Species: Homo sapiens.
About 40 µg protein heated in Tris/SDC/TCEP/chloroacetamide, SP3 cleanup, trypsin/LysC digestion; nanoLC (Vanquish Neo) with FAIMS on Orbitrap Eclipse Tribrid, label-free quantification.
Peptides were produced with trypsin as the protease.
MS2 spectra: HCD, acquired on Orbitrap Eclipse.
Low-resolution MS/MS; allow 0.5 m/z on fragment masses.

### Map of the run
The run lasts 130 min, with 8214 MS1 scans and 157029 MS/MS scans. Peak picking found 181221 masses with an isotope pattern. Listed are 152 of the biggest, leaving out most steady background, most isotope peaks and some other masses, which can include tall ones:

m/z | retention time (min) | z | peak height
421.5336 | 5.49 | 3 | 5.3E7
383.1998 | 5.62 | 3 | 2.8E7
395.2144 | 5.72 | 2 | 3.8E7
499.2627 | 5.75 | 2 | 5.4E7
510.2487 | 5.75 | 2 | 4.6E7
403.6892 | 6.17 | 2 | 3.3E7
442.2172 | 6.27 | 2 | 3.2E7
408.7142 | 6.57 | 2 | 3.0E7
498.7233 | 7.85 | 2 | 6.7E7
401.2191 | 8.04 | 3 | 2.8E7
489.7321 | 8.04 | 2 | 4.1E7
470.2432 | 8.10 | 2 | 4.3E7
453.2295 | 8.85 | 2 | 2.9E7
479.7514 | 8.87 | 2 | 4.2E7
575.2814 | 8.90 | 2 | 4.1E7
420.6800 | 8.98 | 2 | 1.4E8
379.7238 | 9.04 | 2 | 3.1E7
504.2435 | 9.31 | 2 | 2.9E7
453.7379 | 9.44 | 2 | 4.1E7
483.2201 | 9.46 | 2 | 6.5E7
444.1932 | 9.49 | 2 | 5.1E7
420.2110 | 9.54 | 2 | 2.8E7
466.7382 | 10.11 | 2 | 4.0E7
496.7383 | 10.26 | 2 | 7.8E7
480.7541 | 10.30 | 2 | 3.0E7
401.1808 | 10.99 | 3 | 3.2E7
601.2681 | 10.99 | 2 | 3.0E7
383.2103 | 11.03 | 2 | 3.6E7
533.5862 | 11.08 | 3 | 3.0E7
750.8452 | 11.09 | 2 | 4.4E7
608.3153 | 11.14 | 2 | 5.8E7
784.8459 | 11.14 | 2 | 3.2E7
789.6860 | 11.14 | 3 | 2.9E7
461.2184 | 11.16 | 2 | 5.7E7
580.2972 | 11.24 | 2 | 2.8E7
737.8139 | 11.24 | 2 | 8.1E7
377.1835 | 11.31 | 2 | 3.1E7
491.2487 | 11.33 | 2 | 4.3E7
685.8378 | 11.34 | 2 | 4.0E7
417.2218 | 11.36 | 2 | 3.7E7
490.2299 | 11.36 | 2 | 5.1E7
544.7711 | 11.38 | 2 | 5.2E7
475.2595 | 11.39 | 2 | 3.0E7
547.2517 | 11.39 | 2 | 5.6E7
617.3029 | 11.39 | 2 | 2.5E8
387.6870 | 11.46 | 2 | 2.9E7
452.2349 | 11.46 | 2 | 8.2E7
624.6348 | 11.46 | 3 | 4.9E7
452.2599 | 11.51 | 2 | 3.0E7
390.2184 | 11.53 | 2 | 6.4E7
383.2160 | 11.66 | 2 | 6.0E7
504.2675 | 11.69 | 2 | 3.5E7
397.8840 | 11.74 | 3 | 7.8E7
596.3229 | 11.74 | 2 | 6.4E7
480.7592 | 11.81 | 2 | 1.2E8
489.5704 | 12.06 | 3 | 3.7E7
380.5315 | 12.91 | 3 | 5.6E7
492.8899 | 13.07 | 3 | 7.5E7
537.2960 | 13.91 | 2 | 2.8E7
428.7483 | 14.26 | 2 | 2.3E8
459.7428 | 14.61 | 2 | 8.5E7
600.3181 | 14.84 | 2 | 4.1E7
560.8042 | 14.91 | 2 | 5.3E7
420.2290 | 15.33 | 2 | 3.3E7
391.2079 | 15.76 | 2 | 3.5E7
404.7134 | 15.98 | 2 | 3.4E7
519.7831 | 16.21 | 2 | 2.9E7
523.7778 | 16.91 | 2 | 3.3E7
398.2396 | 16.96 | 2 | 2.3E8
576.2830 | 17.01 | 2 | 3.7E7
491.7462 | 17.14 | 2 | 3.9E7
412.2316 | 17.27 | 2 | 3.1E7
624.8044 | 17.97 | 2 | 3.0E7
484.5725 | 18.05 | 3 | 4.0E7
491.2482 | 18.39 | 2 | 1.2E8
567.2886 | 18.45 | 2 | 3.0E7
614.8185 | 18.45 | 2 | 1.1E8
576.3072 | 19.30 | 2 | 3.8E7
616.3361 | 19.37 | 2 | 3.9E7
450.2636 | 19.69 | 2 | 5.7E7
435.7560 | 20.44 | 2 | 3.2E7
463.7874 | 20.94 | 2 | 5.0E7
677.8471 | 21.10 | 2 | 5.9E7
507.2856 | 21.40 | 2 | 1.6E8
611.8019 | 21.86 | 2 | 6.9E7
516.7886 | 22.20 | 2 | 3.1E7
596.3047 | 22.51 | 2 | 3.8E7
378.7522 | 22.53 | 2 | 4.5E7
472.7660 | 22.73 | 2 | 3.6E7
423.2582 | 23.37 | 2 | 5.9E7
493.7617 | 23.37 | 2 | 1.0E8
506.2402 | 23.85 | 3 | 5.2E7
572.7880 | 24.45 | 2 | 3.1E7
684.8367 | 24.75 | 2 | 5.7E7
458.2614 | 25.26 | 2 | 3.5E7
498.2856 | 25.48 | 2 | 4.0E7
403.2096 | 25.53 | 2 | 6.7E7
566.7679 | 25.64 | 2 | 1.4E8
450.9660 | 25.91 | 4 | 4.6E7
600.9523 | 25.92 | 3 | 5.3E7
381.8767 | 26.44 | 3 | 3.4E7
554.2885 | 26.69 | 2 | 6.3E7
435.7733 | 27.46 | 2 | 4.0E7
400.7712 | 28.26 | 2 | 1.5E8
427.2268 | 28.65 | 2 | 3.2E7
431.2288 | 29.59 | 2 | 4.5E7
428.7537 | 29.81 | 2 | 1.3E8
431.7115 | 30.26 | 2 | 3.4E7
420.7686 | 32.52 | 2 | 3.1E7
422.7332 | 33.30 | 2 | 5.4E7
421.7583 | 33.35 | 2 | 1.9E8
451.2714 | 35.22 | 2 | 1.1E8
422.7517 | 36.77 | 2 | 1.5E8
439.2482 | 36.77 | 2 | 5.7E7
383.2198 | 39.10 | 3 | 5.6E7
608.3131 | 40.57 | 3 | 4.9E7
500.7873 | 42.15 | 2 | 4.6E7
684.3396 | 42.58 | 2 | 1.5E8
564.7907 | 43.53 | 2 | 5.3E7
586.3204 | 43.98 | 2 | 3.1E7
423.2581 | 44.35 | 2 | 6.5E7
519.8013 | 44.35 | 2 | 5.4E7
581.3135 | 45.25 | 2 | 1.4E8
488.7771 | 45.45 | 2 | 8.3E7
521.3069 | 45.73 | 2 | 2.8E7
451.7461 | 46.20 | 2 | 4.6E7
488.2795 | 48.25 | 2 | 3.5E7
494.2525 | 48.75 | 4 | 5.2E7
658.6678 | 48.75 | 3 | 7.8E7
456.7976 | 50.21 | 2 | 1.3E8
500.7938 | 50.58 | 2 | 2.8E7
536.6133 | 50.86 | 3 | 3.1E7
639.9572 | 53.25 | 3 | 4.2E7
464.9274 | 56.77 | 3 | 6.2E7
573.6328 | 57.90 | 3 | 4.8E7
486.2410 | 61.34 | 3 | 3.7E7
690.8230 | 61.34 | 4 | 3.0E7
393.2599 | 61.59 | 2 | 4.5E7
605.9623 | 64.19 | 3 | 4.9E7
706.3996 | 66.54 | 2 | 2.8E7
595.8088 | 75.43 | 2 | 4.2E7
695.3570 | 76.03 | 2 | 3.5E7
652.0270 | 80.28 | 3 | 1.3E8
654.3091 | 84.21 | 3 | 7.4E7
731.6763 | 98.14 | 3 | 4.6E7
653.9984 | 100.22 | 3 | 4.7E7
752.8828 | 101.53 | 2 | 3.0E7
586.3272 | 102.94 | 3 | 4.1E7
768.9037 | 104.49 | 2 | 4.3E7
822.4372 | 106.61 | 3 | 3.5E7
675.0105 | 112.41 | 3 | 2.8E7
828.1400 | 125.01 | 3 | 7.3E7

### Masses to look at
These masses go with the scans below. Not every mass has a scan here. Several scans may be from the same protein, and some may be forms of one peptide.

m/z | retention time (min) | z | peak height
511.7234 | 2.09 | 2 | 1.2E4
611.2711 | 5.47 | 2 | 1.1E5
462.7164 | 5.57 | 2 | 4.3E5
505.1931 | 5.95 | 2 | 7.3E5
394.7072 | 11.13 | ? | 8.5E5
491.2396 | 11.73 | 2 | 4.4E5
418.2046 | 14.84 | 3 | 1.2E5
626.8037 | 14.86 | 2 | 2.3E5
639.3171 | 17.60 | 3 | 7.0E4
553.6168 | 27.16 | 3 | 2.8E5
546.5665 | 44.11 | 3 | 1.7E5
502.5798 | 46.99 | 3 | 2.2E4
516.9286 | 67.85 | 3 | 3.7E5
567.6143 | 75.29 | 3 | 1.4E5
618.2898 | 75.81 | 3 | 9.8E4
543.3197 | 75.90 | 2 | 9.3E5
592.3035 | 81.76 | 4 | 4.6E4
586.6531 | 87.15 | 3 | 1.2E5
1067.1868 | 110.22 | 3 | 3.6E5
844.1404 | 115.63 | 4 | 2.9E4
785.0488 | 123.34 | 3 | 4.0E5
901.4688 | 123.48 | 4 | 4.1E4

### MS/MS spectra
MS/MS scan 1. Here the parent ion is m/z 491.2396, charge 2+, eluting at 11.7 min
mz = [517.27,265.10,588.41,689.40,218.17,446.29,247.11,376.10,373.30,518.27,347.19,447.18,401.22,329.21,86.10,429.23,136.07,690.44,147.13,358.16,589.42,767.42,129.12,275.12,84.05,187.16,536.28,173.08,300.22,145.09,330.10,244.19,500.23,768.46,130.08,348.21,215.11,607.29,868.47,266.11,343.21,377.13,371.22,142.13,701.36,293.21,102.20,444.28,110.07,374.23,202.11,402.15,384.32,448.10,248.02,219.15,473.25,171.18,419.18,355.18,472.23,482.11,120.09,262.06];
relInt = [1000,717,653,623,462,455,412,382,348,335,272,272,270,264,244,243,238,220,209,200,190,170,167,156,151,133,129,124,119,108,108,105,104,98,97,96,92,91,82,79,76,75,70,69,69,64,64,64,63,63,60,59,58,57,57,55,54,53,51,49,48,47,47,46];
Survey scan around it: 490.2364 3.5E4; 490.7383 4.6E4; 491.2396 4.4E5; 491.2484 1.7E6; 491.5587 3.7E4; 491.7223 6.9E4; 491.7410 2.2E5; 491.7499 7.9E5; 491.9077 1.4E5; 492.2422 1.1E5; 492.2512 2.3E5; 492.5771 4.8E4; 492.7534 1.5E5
Call: LTC(+57.02)AYPEK (prob. 99%)
Protein: Trophoblast glycoprotein (TPBG, Q13641)
Fragment ions: [(446.29, "b4"), (373.30, "y3"), (347.19, "a3"), (136.07, "imm. Y"), (147.13, "y1"), (767.42, "y6"), (129.12, "y1-H2O"), (187.16, "a2"), (536.28, "y4"), (768.46, "y6+i"), (215.11, "b2"), (607.29, "y5"), (868.47, "y7"), (374.23, "y3+i"), (384.32, "y6²⁺"), (355.18, "y3-H2O")]

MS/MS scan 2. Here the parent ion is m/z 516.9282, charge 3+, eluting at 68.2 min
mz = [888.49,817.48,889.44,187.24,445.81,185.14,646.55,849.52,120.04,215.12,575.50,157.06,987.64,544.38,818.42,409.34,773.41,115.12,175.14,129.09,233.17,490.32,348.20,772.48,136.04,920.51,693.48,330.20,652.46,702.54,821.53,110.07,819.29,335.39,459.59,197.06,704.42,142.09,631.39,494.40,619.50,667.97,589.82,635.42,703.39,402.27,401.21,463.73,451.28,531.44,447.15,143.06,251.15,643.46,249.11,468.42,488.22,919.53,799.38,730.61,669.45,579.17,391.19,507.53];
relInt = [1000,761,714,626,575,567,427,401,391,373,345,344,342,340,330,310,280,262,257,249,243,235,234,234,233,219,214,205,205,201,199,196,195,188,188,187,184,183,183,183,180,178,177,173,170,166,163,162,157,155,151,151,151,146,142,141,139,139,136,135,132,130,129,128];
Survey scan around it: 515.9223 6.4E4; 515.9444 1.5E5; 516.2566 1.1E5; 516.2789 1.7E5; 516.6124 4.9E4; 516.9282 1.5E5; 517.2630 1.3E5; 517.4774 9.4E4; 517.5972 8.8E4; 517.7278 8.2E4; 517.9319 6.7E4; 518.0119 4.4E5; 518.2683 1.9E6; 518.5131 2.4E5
Call: QKWTVEESEWVK (prob. 50%); VSQTDNSITLEWR (prob. 5%)
Another sequence also explains some of the peaks.
Protein: Telomeric repeat-binding factor 2 (TERF2, Q15554), if the peptide is right
Fragment ions (best match): [(646.55, "y10²⁺"), (544.38, "b4"), (129.09, "b2²⁺ or y1-H2O"), (772.48, "b6"), (652.46, "b10²⁺"), (631.39, "y5-NH3"), (451.28, "b7²⁺"), (643.46, "b5 or b10-H2O²⁺")]

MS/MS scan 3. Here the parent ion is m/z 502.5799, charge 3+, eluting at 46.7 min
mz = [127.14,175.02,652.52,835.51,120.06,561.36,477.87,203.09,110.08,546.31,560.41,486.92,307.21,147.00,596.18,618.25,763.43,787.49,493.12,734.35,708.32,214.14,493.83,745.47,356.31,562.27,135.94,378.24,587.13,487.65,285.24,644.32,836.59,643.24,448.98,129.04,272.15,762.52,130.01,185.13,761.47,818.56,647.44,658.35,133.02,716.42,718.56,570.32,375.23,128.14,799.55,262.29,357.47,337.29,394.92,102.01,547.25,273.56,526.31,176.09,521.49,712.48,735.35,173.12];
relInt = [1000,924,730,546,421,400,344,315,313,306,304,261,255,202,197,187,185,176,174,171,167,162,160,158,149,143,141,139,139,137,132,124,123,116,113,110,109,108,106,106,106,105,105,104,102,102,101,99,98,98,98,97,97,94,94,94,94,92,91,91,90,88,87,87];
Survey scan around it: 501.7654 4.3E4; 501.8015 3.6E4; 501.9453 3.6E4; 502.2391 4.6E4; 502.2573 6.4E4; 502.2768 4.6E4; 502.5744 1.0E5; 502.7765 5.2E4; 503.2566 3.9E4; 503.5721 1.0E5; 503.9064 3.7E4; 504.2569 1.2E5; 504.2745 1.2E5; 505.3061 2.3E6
Call: AMLAFHTSTPAAC(+57.02)K (prob. 99%)
Protein: FERM domain-containing protein 3 (FRMD3, A2A2Y4)
Fragment ions: [(175.02, "a2"), (652.52, "y12²⁺"), (835.51, "y8"), (120.06, "imm. F"), (477.87, "y9-H2O²⁺"), (203.09, "b2"), (110.08, "imm. H"), (546.31, "y5"), (560.41, "y10²⁺"), (486.92, "y9²⁺"), (307.21, "y2"), (147.00, "y1"), (734.35, "y7"), (378.24, "y3"), (836.59, "y8+i"), (185.13, "b2-H2O"), (647.44, "y6"), (547.25, "y5+i"), (735.35, "y7+i")]

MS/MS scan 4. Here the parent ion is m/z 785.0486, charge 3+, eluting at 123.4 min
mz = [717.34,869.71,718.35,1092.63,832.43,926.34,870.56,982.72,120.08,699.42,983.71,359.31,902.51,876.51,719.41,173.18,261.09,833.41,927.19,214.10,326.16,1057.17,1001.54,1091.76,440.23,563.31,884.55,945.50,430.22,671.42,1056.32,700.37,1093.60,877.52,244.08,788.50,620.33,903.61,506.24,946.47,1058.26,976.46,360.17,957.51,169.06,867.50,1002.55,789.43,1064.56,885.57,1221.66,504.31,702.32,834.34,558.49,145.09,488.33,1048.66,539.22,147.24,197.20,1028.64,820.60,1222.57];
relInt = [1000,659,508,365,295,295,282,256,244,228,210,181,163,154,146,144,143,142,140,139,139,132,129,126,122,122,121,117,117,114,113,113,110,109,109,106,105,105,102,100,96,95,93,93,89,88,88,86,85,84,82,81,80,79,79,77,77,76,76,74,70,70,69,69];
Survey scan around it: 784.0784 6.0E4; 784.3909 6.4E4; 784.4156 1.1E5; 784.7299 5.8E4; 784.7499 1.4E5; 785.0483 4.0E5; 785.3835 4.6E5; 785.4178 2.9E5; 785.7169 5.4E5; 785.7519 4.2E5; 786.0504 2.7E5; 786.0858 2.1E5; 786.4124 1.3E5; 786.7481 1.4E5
Call: VNPVEYSIVMEFLDPGGPMMK (prob. 99%)
Protein: Sphingomyelin phosphodiesterase 4 (SMPD4, Q9NXE4)
Fragment ions: [(717.34, "y7"), (718.35, "y7+i"), (1092.63, "y10"), (832.43, "y8"), (120.08, "imm. F"), (699.42, "y7-H2O"), (359.31, "y7²⁺"), (902.51, "b8"), (833.41, "y8+i"), (214.10, "b2"), (1001.54, "b9"), (563.31, "y5"), (884.55, "b8-H2O"), (945.50, "y9"), (1093.60, "y10+i"), (620.33, "y6"), (903.61, "b8+i"), (506.24, "y4"), (867.50, "b15²⁺"), (1002.55, "b9+i"), (885.57, "b8-H2O+i"), (1221.66, "y11"), (702.32, "b6"), (488.33, "y4-H2O"), (539.22, "b5"), (147.24, "y1"), (197.20, "b2-NH3"), (1222.57, "y11+i")]

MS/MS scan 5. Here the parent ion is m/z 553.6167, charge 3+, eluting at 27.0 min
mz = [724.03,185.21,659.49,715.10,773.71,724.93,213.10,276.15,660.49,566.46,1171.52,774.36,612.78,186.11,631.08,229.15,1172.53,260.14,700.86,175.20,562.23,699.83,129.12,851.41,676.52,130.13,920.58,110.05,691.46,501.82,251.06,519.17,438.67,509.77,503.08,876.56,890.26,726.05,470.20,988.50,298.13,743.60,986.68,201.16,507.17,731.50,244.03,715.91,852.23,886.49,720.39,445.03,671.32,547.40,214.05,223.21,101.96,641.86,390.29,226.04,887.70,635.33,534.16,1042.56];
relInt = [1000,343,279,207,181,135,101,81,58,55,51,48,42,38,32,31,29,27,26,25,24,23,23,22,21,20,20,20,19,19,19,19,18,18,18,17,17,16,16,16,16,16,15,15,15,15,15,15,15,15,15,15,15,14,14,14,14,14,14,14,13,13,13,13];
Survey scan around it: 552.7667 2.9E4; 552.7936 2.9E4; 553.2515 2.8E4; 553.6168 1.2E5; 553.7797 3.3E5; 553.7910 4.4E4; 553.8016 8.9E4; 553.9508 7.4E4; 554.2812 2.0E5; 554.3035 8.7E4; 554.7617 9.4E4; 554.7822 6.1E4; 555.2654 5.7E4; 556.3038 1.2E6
Call: LVEGEEVVRENETR (prob. 99%)
Protein: Interferon-induced GTP-binding protein Mx2 (MX2, P20592)
Fragment ions: [(724.03, "y12²⁺"), (185.21, "a2"), (659.49, "y11²⁺"), (715.10, "y12-H2O²⁺"), (773.71, "y13²⁺"), (213.10, "b2"), (276.15, "y2"), (566.46, "y9²⁺"), (260.14, "y4²⁺"), (175.20, "y1")]

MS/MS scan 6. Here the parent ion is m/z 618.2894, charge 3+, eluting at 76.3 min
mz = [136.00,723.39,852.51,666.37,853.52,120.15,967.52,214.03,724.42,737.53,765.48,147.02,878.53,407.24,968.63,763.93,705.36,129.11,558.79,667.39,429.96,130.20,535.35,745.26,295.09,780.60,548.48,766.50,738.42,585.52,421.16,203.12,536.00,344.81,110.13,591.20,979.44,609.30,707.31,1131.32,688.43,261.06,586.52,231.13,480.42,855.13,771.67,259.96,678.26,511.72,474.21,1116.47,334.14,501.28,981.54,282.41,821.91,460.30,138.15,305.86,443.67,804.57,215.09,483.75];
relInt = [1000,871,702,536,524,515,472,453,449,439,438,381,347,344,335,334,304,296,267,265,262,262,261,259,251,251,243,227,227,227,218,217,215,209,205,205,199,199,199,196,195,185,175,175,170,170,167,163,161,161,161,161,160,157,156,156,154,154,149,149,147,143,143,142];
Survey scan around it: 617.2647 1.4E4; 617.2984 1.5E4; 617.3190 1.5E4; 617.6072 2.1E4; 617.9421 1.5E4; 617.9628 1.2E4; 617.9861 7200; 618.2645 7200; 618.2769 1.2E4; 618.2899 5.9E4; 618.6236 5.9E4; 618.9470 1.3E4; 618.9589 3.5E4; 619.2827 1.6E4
Call: PVHSSTNYDDAMQFLK (prob. 99%)
Protein: Zinc finger protein 148 (ZNF148, Q9UQR1)
Fragment ions: [(136.00, "imm. Y"), (723.39, "b7"), (852.51, "y7"), (666.37, "y5"), (120.15, "imm. F"), (967.52, "y8"), (724.42, "b7+i"), (737.53, "y6"), (147.02, "y1"), (878.53, "y15²⁺"), (407.24, "y3"), (968.63, "y8+i"), (705.36, "b7-H2O"), (129.11, "y1-H2O"), (558.79, "b10²⁺"), (667.39, "y5+i"), (535.35, "y4"), (738.42, "y6+i"), (585.52, "b11-H2O²⁺"), (421.16, "b4"), (110.13, "imm. H"), (609.30, "b6"), (1116.47, "b10"), (334.14, "b3"), (501.28, "b9²⁺"), (443.67, "b8²⁺")]

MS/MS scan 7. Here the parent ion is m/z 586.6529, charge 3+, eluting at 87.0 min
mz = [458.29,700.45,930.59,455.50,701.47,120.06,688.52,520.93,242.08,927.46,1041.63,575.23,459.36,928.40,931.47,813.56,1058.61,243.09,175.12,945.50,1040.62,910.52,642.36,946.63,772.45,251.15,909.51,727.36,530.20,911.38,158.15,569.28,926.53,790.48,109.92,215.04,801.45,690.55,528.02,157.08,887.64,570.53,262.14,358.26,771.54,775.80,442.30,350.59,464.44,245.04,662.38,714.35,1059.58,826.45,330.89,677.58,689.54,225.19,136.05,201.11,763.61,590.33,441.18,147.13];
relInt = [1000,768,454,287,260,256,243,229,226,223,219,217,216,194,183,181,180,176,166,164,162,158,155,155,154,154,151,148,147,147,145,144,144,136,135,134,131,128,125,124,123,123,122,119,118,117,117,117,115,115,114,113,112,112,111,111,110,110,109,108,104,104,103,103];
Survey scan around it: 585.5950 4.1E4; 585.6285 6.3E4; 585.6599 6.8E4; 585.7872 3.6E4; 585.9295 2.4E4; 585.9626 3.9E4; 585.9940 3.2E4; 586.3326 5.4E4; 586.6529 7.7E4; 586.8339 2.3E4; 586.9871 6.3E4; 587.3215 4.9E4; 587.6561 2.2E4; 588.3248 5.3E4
Call: KLHISHDNIGGPEGKR (prob. 95%)
Protein: Homeobox protein Hox-A5 (HOXA5, P20719)
Fragment ions: [(700.45, "y7"), (701.47, "y7+i"), (520.93, "b9-H2O²⁺"), (927.46, "y9"), (813.56, "y8"), (1058.61, "b9"), (175.12, "y1"), (945.50, "b8"), (1040.62, "b9-H2O"), (910.52, "y9-NH3"), (158.15, "y1-NH3"), (569.28, "y5-NH3"), (690.55, "y13²⁺"), (157.08, "y1-H2O"), (464.44, "y9²⁺ or b8-H2O²⁺"), (1059.58, "b9+i"), (225.19, "b2-NH3"), (590.33, "y11²⁺")]

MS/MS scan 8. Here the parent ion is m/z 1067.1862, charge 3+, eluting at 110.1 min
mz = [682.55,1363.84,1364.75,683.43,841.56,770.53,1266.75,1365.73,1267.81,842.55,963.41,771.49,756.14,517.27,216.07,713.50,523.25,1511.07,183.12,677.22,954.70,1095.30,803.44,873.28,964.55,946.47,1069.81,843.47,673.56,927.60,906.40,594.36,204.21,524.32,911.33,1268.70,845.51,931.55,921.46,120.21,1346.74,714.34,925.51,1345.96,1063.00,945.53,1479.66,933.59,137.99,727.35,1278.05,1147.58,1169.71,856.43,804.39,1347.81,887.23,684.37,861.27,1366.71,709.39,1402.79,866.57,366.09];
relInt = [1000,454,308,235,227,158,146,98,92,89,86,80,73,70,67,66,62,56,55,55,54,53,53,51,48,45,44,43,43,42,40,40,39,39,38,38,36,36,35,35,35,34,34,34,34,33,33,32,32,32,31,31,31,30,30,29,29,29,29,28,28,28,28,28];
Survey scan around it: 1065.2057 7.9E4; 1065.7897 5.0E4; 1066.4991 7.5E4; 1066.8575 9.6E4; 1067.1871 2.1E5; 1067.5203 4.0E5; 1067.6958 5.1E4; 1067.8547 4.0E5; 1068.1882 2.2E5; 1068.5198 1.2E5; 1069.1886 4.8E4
Call: NTAPAGYQC(+57.02)PSC(+57.02)N(+0.98)GPIFPPTNLAGPVASALR (prob. 80%); NTAPAGYQC(+57.02)PSC(+57.02)NGPIFPPTNLAGPVASALR as its M+1 isotope (prob. 10%)
Protein: Zinc finger protein-like 1 (ZFPL1, O95159)
Fragment ions (best match): [(682.55, "y14²⁺"), (1363.84, "y14"), (1364.75, "y14+i"), (841.56, "y9"), (770.53, "y8"), (1266.75, "y13"), (1267.81, "y13+i"), (842.55, "y9+i"), (963.41, "b9"), (771.49, "y8+i"), (756.14, "y15²⁺"), (517.27, "y5"), (216.07, "b2"), (713.50, "y7"), (954.70, "y10"), (803.44, "b8"), (964.55, "b9+i"), (946.47, "b9-NH3"), (845.51, "b16²⁺"), (120.21, "imm. F"), (714.34, "y7+i"), (945.53, "b9-H2O"), (1479.66, "b14"), (1147.58, "b11"), (1169.71, "y12"), (804.39, "b8+i"), (861.27, "y17²⁺")]

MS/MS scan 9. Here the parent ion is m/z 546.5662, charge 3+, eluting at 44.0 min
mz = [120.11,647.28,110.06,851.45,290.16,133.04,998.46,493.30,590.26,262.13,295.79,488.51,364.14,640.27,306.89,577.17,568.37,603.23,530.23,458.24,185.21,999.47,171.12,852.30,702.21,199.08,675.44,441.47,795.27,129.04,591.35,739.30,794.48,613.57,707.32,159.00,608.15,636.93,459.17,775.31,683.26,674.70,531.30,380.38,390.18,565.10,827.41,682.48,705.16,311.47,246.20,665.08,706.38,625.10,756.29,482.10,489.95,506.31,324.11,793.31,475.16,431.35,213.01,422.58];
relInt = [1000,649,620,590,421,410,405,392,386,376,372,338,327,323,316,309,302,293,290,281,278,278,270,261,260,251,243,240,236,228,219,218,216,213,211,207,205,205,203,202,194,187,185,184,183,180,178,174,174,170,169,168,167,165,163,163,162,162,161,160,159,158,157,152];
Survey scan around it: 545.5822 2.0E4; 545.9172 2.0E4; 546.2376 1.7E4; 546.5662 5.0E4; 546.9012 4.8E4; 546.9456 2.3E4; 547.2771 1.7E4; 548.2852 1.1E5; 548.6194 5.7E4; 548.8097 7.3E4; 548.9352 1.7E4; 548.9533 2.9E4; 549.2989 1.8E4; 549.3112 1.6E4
Call: C(+57.02)EVNHFGFGPEGC(+57.02)K (prob. 99%)
Protein: Laminin subunit gamma-1 (LAMC1, P11047)
Fragment ions: [(120.11, "imm. F"), (647.28, "y6"), (110.06, "imm. H"), (851.45, "y8"), (290.16, "b2"), (133.04, "a1"), (998.46, "y9"), (493.30, "y4"), (590.26, "y5"), (262.13, "a2"), (295.79, "y5²⁺"), (364.14, "y3"), (640.27, "b5"), (568.37, "y10²⁺"), (999.47, "y9+i"), (852.30, "y8+i"), (739.30, "y13²⁺"), (794.48, "y7"), (674.70, "y12²⁺"), (475.16, "y4-H2O or a4")]

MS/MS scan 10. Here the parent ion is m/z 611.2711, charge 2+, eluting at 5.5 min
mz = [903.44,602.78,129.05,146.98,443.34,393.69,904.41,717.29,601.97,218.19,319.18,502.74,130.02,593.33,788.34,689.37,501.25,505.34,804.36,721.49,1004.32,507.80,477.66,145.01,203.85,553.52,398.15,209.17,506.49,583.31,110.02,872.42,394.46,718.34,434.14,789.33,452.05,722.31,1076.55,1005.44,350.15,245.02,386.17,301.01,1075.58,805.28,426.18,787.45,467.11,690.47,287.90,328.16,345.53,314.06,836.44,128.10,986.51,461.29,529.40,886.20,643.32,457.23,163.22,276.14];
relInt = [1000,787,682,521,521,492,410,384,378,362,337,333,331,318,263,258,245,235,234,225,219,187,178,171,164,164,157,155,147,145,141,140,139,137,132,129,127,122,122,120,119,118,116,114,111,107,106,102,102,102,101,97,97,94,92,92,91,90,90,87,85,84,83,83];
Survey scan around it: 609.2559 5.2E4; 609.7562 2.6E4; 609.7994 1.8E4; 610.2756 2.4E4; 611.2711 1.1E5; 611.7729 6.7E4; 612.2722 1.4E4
Call: RNDDSEADTAK (prob. 99%)
Protein: Telomere-associated protein RIF1 (RIF1, Q5UIP0)
Fragment ions: [(903.44, "b8"), (129.05, "a1 or y1-H2O"), (146.98, "y1"), (904.41, "b8+i"), (717.29, "b6"), (601.97, "precursor-H2O²⁺"), (218.19, "y2"), (319.18, "y3"), (502.74, "b9²⁺"), (788.34, "b7"), (501.25, "b4"), (505.34, "y5"), (721.49, "y7"), (1004.32, "b9"), (718.34, "b6+i"), (434.14, "y4"), (789.33, "b7+i"), (722.31, "y7+i"), (1005.44, "b9+i"), (386.17, "b3"), (1075.58, "b10"), (836.44, "y8")]

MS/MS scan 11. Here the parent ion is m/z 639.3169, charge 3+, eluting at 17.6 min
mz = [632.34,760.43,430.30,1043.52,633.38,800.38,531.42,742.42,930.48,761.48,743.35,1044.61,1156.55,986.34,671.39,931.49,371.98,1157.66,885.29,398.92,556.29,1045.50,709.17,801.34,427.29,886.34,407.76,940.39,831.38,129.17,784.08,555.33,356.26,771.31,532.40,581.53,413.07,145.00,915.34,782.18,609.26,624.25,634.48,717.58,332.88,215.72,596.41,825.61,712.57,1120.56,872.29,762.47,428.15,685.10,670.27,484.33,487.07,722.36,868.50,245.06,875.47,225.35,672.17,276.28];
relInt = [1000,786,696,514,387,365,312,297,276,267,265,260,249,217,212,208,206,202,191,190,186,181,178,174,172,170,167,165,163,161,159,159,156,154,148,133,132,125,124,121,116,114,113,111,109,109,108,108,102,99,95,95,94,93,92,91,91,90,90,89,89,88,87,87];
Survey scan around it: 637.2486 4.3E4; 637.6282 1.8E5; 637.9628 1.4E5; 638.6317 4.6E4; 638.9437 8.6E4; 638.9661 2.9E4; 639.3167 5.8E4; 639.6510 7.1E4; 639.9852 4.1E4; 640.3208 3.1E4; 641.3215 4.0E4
Call: KVQAEDEAN(+0.98)GLQTTPASR (prob. 85%)
Protein: CAP-Gly domain-containing linker protein 1 (CLIP1, P30622)
Fragment ions: [(632.34, "y6"), (760.43, "y7"), (430.30, "y4"), (1043.52, "b10"), (633.38, "y6+i"), (800.38, "b7"), (531.42, "y5"), (742.42, "y7-H2O"), (930.48, "y9"), (761.48, "y7+i"), (1044.61, "b10+i"), (1156.55, "b11"), (671.39, "b6"), (931.49, "y9+i"), (1157.66, "b11+i"), (556.29, "b5"), (801.34, "b7+i"), (427.29, "b4"), (356.26, "b3"), (532.40, "y5+i"), (215.72, "y4²⁺")]

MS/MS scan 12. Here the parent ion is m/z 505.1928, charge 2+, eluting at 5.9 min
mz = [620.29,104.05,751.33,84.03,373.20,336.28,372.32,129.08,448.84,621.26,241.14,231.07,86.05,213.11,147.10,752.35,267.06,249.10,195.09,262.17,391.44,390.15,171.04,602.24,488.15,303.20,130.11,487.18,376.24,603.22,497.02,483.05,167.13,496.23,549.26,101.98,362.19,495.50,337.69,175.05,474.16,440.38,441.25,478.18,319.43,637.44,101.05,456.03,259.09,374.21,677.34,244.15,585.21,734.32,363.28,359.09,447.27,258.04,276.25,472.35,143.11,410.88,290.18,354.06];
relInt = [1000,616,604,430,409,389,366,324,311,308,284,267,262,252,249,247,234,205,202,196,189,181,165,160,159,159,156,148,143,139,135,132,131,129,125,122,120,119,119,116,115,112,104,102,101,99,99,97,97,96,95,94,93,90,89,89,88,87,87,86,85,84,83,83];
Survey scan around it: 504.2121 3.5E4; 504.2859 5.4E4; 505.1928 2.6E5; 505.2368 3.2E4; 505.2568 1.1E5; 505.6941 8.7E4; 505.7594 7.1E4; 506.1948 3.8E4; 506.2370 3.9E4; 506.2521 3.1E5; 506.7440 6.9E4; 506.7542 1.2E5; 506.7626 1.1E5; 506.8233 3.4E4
Call: EEMDDQDK (prob. 99%)
Protein: Thyroid hormone receptor-associated protein 3 (THRAP3, Q9Y2W1)
Fragment ions: [(620.29, "y5"), (104.05, "imm. M"), (751.33, "y6"), (373.20, "y3-NH3"), (129.08, "y1-H2O"), (621.26, "y5+i"), (241.14, "b2-H2O"), (231.07, "a2"), (147.10, "y1"), (752.35, "y6+i"), (262.17, "y2"), (390.15, "b3 or y3"), (602.24, "b5-H2O or y5-H2O"), (487.18, "b4-H2O"), (376.24, "y6²⁺"), (496.23, "precursor-H2O²⁺"), (101.98, "a1"), (362.19, "a3"), (259.09, "b2"), (374.21, "y3-NH3+i"), (244.15, "y2-H2O or y4-H2O²⁺"), (734.32, "y6-NH3")]

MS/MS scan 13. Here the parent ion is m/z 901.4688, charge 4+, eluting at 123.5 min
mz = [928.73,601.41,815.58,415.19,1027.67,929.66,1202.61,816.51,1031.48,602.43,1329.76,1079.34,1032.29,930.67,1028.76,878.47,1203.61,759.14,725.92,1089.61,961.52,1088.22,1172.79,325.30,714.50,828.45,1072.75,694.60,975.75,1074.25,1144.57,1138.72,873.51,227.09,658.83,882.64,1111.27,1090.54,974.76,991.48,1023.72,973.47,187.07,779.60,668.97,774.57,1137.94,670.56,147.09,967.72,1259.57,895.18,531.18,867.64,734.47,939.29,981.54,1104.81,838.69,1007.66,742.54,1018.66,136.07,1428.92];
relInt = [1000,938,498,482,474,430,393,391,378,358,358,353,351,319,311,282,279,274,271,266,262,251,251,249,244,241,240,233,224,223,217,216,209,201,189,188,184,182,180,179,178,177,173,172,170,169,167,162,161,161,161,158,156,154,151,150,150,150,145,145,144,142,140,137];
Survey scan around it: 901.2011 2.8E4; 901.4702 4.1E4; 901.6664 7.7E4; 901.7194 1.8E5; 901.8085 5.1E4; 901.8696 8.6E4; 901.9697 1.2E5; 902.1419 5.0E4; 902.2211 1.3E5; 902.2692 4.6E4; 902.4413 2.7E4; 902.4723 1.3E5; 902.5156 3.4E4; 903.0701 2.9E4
Call: TPELRDDDFLGGAEC(+57.02)SLGQIVSSQVLTLPLMLK (prob. 99%)
Protein: Copine-1 (CPNE1, Q99829)
Fragment ions: [(928.73, "y8"), (601.41, "y5"), (815.58, "y7"), (1027.67, "y9"), (929.66, "y8+i"), (1202.61, "b10"), (1031.48, "b19²⁺"), (602.43, "y5+i"), (1329.76, "y12"), (1028.76, "y9+i"), (1203.61, "b10+i"), (759.14, "b14²⁺"), (1089.61, "b9"), (1088.22, "b20²⁺"), (1172.79, "y22²⁺"), (714.50, "y6"), (694.60, "b13²⁺"), (1144.57, "y21²⁺"), (1138.72, "y10-NH3"), (873.51, "b16-H2O²⁺"), (658.83, "b12²⁺"), (882.64, "b16²⁺"), (1090.54, "b9+i"), (1137.94, "b21²⁺"), (147.09, "y1"), (967.72, "b18²⁺"), (1259.57, "b11"), (939.29, "b17²⁺"), (1428.92, "y13")]

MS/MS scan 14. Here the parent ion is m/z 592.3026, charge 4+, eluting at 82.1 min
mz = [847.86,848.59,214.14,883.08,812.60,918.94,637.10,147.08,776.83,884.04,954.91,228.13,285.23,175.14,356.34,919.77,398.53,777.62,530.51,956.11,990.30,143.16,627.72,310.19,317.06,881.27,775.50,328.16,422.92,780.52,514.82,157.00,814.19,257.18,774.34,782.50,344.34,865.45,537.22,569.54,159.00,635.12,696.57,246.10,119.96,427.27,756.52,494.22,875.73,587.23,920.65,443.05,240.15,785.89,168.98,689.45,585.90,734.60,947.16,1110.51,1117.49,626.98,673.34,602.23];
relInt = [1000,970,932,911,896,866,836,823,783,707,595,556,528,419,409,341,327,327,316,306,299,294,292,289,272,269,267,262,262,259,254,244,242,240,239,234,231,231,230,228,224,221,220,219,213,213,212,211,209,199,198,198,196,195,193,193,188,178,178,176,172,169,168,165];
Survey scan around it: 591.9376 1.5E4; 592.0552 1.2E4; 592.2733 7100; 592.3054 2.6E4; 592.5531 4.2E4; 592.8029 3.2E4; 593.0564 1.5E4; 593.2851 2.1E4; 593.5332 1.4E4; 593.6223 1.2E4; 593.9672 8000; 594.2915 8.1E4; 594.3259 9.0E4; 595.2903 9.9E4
Call: SSAAAAAAAAAGQIHHVTQN(+0.98)GGLYK (prob. 95%)
Protein: Serine palmitoyltransferase 2 (SPTLC2, O15270)
Fragment ions: [(847.86, "y16²⁺"), (812.60, "y15²⁺"), (918.94, "y18²⁺"), (637.10, "y19³⁺"), (147.08, "y1"), (776.83, "y14²⁺"), (954.91, "y19²⁺"), (228.13, "b3-H2O"), (175.14, "b2"), (530.51, "b7"), (990.30, "y20²⁺"), (310.19, "y2"), (317.06, "b4"), (881.27, "y8"), (780.52, "y7"), (157.00, "b2-H2O"), (537.22, "y5"), (246.10, "b3"), (427.27, "b12-H2O²⁺"), (734.60, "b17-H2O²⁺"), (1110.51, "b24²⁺"), (1117.49, "y10")]

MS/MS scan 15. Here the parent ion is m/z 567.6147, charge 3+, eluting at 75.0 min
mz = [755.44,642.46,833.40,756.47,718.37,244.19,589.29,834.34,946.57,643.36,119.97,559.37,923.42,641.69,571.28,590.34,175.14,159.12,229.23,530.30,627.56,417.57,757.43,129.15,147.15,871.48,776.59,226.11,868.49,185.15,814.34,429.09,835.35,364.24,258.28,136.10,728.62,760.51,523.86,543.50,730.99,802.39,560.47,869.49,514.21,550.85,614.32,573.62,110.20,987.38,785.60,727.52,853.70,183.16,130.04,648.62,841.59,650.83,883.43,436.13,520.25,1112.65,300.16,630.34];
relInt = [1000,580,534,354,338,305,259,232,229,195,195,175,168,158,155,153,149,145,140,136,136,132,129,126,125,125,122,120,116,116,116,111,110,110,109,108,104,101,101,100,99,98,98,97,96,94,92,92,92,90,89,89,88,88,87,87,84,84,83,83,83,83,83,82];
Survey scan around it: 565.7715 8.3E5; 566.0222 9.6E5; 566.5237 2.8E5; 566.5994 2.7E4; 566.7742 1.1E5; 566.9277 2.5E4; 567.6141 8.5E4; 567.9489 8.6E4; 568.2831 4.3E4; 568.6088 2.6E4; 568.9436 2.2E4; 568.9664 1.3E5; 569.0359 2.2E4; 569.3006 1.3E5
Call: DGRLEALLDEC(+57.02)ANPK (prob. 99%)
Protein: Divergent protein kinase domain 2A (DIPK2A, Q8NDZ4)
Fragment ions: [(755.44, "b7"), (642.46, "b6"), (833.40, "y7"), (756.47, "b7+i"), (718.37, "y6"), (244.19, "y2"), (589.29, "y5"), (834.34, "y7+i"), (946.57, "y8"), (643.36, "b6+i"), (571.28, "b5"), (530.30, "y9²⁺"), (129.15, "y1-H2O"), (147.15, "y1"), (868.49, "b8"), (614.32, "a6"), (1112.65, "b10"), (630.34, "y11²⁺")]

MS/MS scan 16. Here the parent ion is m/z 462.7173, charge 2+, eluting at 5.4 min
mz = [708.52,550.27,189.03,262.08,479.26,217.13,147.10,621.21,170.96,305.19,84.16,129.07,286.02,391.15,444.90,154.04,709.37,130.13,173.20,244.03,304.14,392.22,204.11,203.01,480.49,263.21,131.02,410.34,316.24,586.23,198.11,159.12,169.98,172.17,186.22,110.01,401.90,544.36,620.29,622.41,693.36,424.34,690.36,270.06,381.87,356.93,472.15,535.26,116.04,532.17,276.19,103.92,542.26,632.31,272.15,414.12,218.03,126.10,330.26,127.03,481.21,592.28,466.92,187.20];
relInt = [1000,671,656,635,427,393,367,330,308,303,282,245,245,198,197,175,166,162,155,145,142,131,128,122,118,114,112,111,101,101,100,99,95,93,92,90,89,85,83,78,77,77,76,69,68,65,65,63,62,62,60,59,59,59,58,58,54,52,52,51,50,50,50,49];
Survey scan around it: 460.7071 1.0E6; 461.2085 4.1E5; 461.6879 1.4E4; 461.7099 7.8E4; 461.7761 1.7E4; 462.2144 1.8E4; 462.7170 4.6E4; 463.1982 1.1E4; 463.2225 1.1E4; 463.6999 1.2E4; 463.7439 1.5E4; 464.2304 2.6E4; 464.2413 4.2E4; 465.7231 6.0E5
Call: SESAASSTGK (prob. 99%)
Protein: Telomeric repeat-binding factor 2 (TERF2, Q15554)
Fragment ions: [(708.52, "y8"), (550.27, "y6"), (189.03, "a2"), (479.26, "y5"), (217.13, "b2"), (147.10, "y1"), (621.21, "y7"), (305.19, "y3"), (129.07, "y1-H2O"), (286.02, "b3-H2O"), (709.37, "y8+i"), (304.14, "b3"), (392.22, "y4"), (204.11, "y2"), (186.22, "y2-H2O"), (620.29, "b7"), (693.36, "a8"), (690.36, "y8-H2O"), (592.28, "a7")]

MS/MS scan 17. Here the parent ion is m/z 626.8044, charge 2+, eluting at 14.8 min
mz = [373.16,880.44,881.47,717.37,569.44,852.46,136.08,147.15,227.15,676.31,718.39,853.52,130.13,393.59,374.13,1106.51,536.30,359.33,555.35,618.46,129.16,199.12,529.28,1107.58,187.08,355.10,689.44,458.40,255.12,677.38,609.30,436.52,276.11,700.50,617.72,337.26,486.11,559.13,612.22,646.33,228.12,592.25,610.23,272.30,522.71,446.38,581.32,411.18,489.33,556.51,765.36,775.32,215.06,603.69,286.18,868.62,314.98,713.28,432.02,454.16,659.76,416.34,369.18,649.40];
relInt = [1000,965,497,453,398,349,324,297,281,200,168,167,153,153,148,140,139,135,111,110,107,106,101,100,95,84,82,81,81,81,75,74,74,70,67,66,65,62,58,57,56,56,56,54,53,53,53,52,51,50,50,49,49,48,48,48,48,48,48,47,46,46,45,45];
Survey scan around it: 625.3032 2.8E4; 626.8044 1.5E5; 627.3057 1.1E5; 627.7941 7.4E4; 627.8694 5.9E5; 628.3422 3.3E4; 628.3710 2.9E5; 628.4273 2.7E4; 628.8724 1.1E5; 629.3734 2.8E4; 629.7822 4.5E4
Compared with scan 1, the neutral mass is about 271.13 Da heavier. The peaks in common include scan 1's y1, y3 and y4. Shifted by that mass: scan 1's b4 to 717.37 (b6 here).
Call: DRLTC(+57.02)AYPEK (prob. 99%)
Protein: Trophoblast glycoprotein (TPBG, Q13641)
Fragment ions: [(373.16, "y3"), (880.44, "b7"), (881.47, "b7+i"), (717.37, "b6"), (569.44, "y9²⁺"), (852.46, "a7"), (136.08, "imm. Y"), (147.15, "y1"), (718.39, "b6+i"), (130.13, "y1-NH3"), (374.13, "y3+i"), (1106.51, "b9"), (536.30, "y4"), (359.33, "b6²⁺"), (129.16, "y1-H2O"), (1107.58, "b9+i"), (458.40, "a4"), (255.12, "b2-NH3"), (276.11, "y2"), (646.33, "b5"), (272.30, "b2")]

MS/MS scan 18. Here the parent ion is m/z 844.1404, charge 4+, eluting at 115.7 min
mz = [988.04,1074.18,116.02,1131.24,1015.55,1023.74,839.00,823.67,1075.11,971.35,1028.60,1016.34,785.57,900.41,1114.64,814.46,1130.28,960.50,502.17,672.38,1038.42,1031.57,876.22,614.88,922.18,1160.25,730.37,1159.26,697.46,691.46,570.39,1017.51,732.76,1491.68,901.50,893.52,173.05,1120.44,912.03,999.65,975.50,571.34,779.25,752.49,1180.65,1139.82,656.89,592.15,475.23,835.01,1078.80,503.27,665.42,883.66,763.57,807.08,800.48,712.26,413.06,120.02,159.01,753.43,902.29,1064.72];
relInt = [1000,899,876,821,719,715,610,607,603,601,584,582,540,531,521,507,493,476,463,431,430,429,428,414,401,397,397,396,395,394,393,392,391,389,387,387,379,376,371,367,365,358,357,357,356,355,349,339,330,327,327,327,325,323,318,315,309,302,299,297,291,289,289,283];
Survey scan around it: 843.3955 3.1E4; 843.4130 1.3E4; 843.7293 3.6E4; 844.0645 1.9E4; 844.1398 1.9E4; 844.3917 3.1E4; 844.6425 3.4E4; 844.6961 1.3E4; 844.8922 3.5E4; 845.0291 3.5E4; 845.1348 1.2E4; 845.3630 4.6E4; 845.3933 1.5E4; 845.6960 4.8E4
Call: PANMEELTEVITAAEFHPNSC(+57.02)NTFVYSSSK (prob. 90%)
Protein: Serine/threonine-protein phosphatase 2A 55 kDa regulatory subunit B alpha isoform (PPP2R2A, P63151)
Fragment ions: [(988.04, "y17²⁺"), (1074.18, "y19²⁺"), (1015.55, "b9"), (1023.74, "y18²⁺"), (785.57, "b7"), (1114.64, "b10"), (672.38, "b6"), (1031.57, "y27³⁺"), (800.48, "b15²⁺"), (120.02, "imm. F")]

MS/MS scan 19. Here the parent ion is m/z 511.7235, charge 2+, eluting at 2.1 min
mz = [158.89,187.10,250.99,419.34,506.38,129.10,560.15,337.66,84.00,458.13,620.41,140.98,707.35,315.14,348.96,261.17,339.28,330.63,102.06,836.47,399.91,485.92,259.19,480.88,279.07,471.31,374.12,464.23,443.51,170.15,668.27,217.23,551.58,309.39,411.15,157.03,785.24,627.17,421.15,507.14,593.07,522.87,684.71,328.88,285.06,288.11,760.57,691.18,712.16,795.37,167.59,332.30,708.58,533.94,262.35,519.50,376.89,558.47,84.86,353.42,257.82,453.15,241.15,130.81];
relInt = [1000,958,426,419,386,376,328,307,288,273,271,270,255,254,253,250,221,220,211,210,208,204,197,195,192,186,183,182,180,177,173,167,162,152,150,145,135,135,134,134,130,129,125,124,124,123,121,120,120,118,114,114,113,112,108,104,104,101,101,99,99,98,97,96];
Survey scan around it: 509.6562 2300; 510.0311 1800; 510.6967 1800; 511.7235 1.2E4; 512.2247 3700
Call: GEESNSSANK (prob. 99%)
Protein: Alpha-soluble NSF attachment protein (NAPA, P54920) (or a close relative)
Fragment ions: [(187.10, "b2"), (419.34, "y4"), (506.38, "y5"), (129.10, "y1-H2O"), (620.41, "y6"), (707.35, "y7"), (261.17, "y2"), (836.47, "y8"), (288.11, "a3"), (332.30, "y3")]

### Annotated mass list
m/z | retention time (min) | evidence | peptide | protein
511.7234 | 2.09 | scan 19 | GEESNSSANK | NAPA (or a close relative)
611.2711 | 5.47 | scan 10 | RNDDSEADTAK | RIF1
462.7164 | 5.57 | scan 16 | SESAASSTGK | TERF2
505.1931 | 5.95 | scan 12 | EEMDDQDK | THRAP3
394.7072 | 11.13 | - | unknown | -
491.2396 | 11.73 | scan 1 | LTC(+57.02)AYPEK | TPBG
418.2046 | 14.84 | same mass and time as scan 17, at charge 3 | DRLTC(+57.02)AYPEK | TPBG
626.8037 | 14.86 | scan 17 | DRLTC(+57.02)AYPEK | TPBG
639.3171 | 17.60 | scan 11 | KVQAEDEAN(+0.98)GLQTTPASR | CLIP1
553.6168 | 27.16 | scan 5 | LVEGEEVVRENETR | MX2
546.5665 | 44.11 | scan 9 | C(+57.02)EVNHFGFGPEGC(+57.02)K | LAMC1
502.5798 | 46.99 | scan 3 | AMLAFHTSTPAAC(+57.02)K | FRMD3
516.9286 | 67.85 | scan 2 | QKWTVEESEWVK (uncertain) | TERF2, if the peptide is right
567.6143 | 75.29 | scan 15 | DGRLEALLDEC(+57.02)ANPK | DIPK2A
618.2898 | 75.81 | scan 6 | PVHSSTNYDDAMQFLK | ZNF148
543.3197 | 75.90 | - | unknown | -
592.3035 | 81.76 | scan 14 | SSAAAAAAAAAGQIHHVTQN(+0.98)GGLYK | SPTLC2
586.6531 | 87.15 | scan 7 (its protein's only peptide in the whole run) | KLHISHDNIGGPEGKR | HOXA5 (rests on one peptide)
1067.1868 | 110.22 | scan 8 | NTAPAGYQC(+57.02)PSC(+57.02)N(+0.98)GPIFPPTNLAGPVASALR (modification uncertain) | ZFPL1
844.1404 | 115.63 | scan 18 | PANMEELTEVITAAEFHPNSC(+57.02)NTFVYSSSK | PPP2R2A
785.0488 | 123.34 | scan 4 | VNPVEYSIVMEFLDPGGPMMK | SMPD4
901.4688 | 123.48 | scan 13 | TPELRDDDFLGGAEC(+57.02)SLGQIVSSQVLTLPLMLK | CPNE1

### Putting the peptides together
- Scans 1 and 17: 2 peptides of Trophoblast glycoprotein (TPBG, Q13641). These scans cover residues 319-328 of its 420 residues.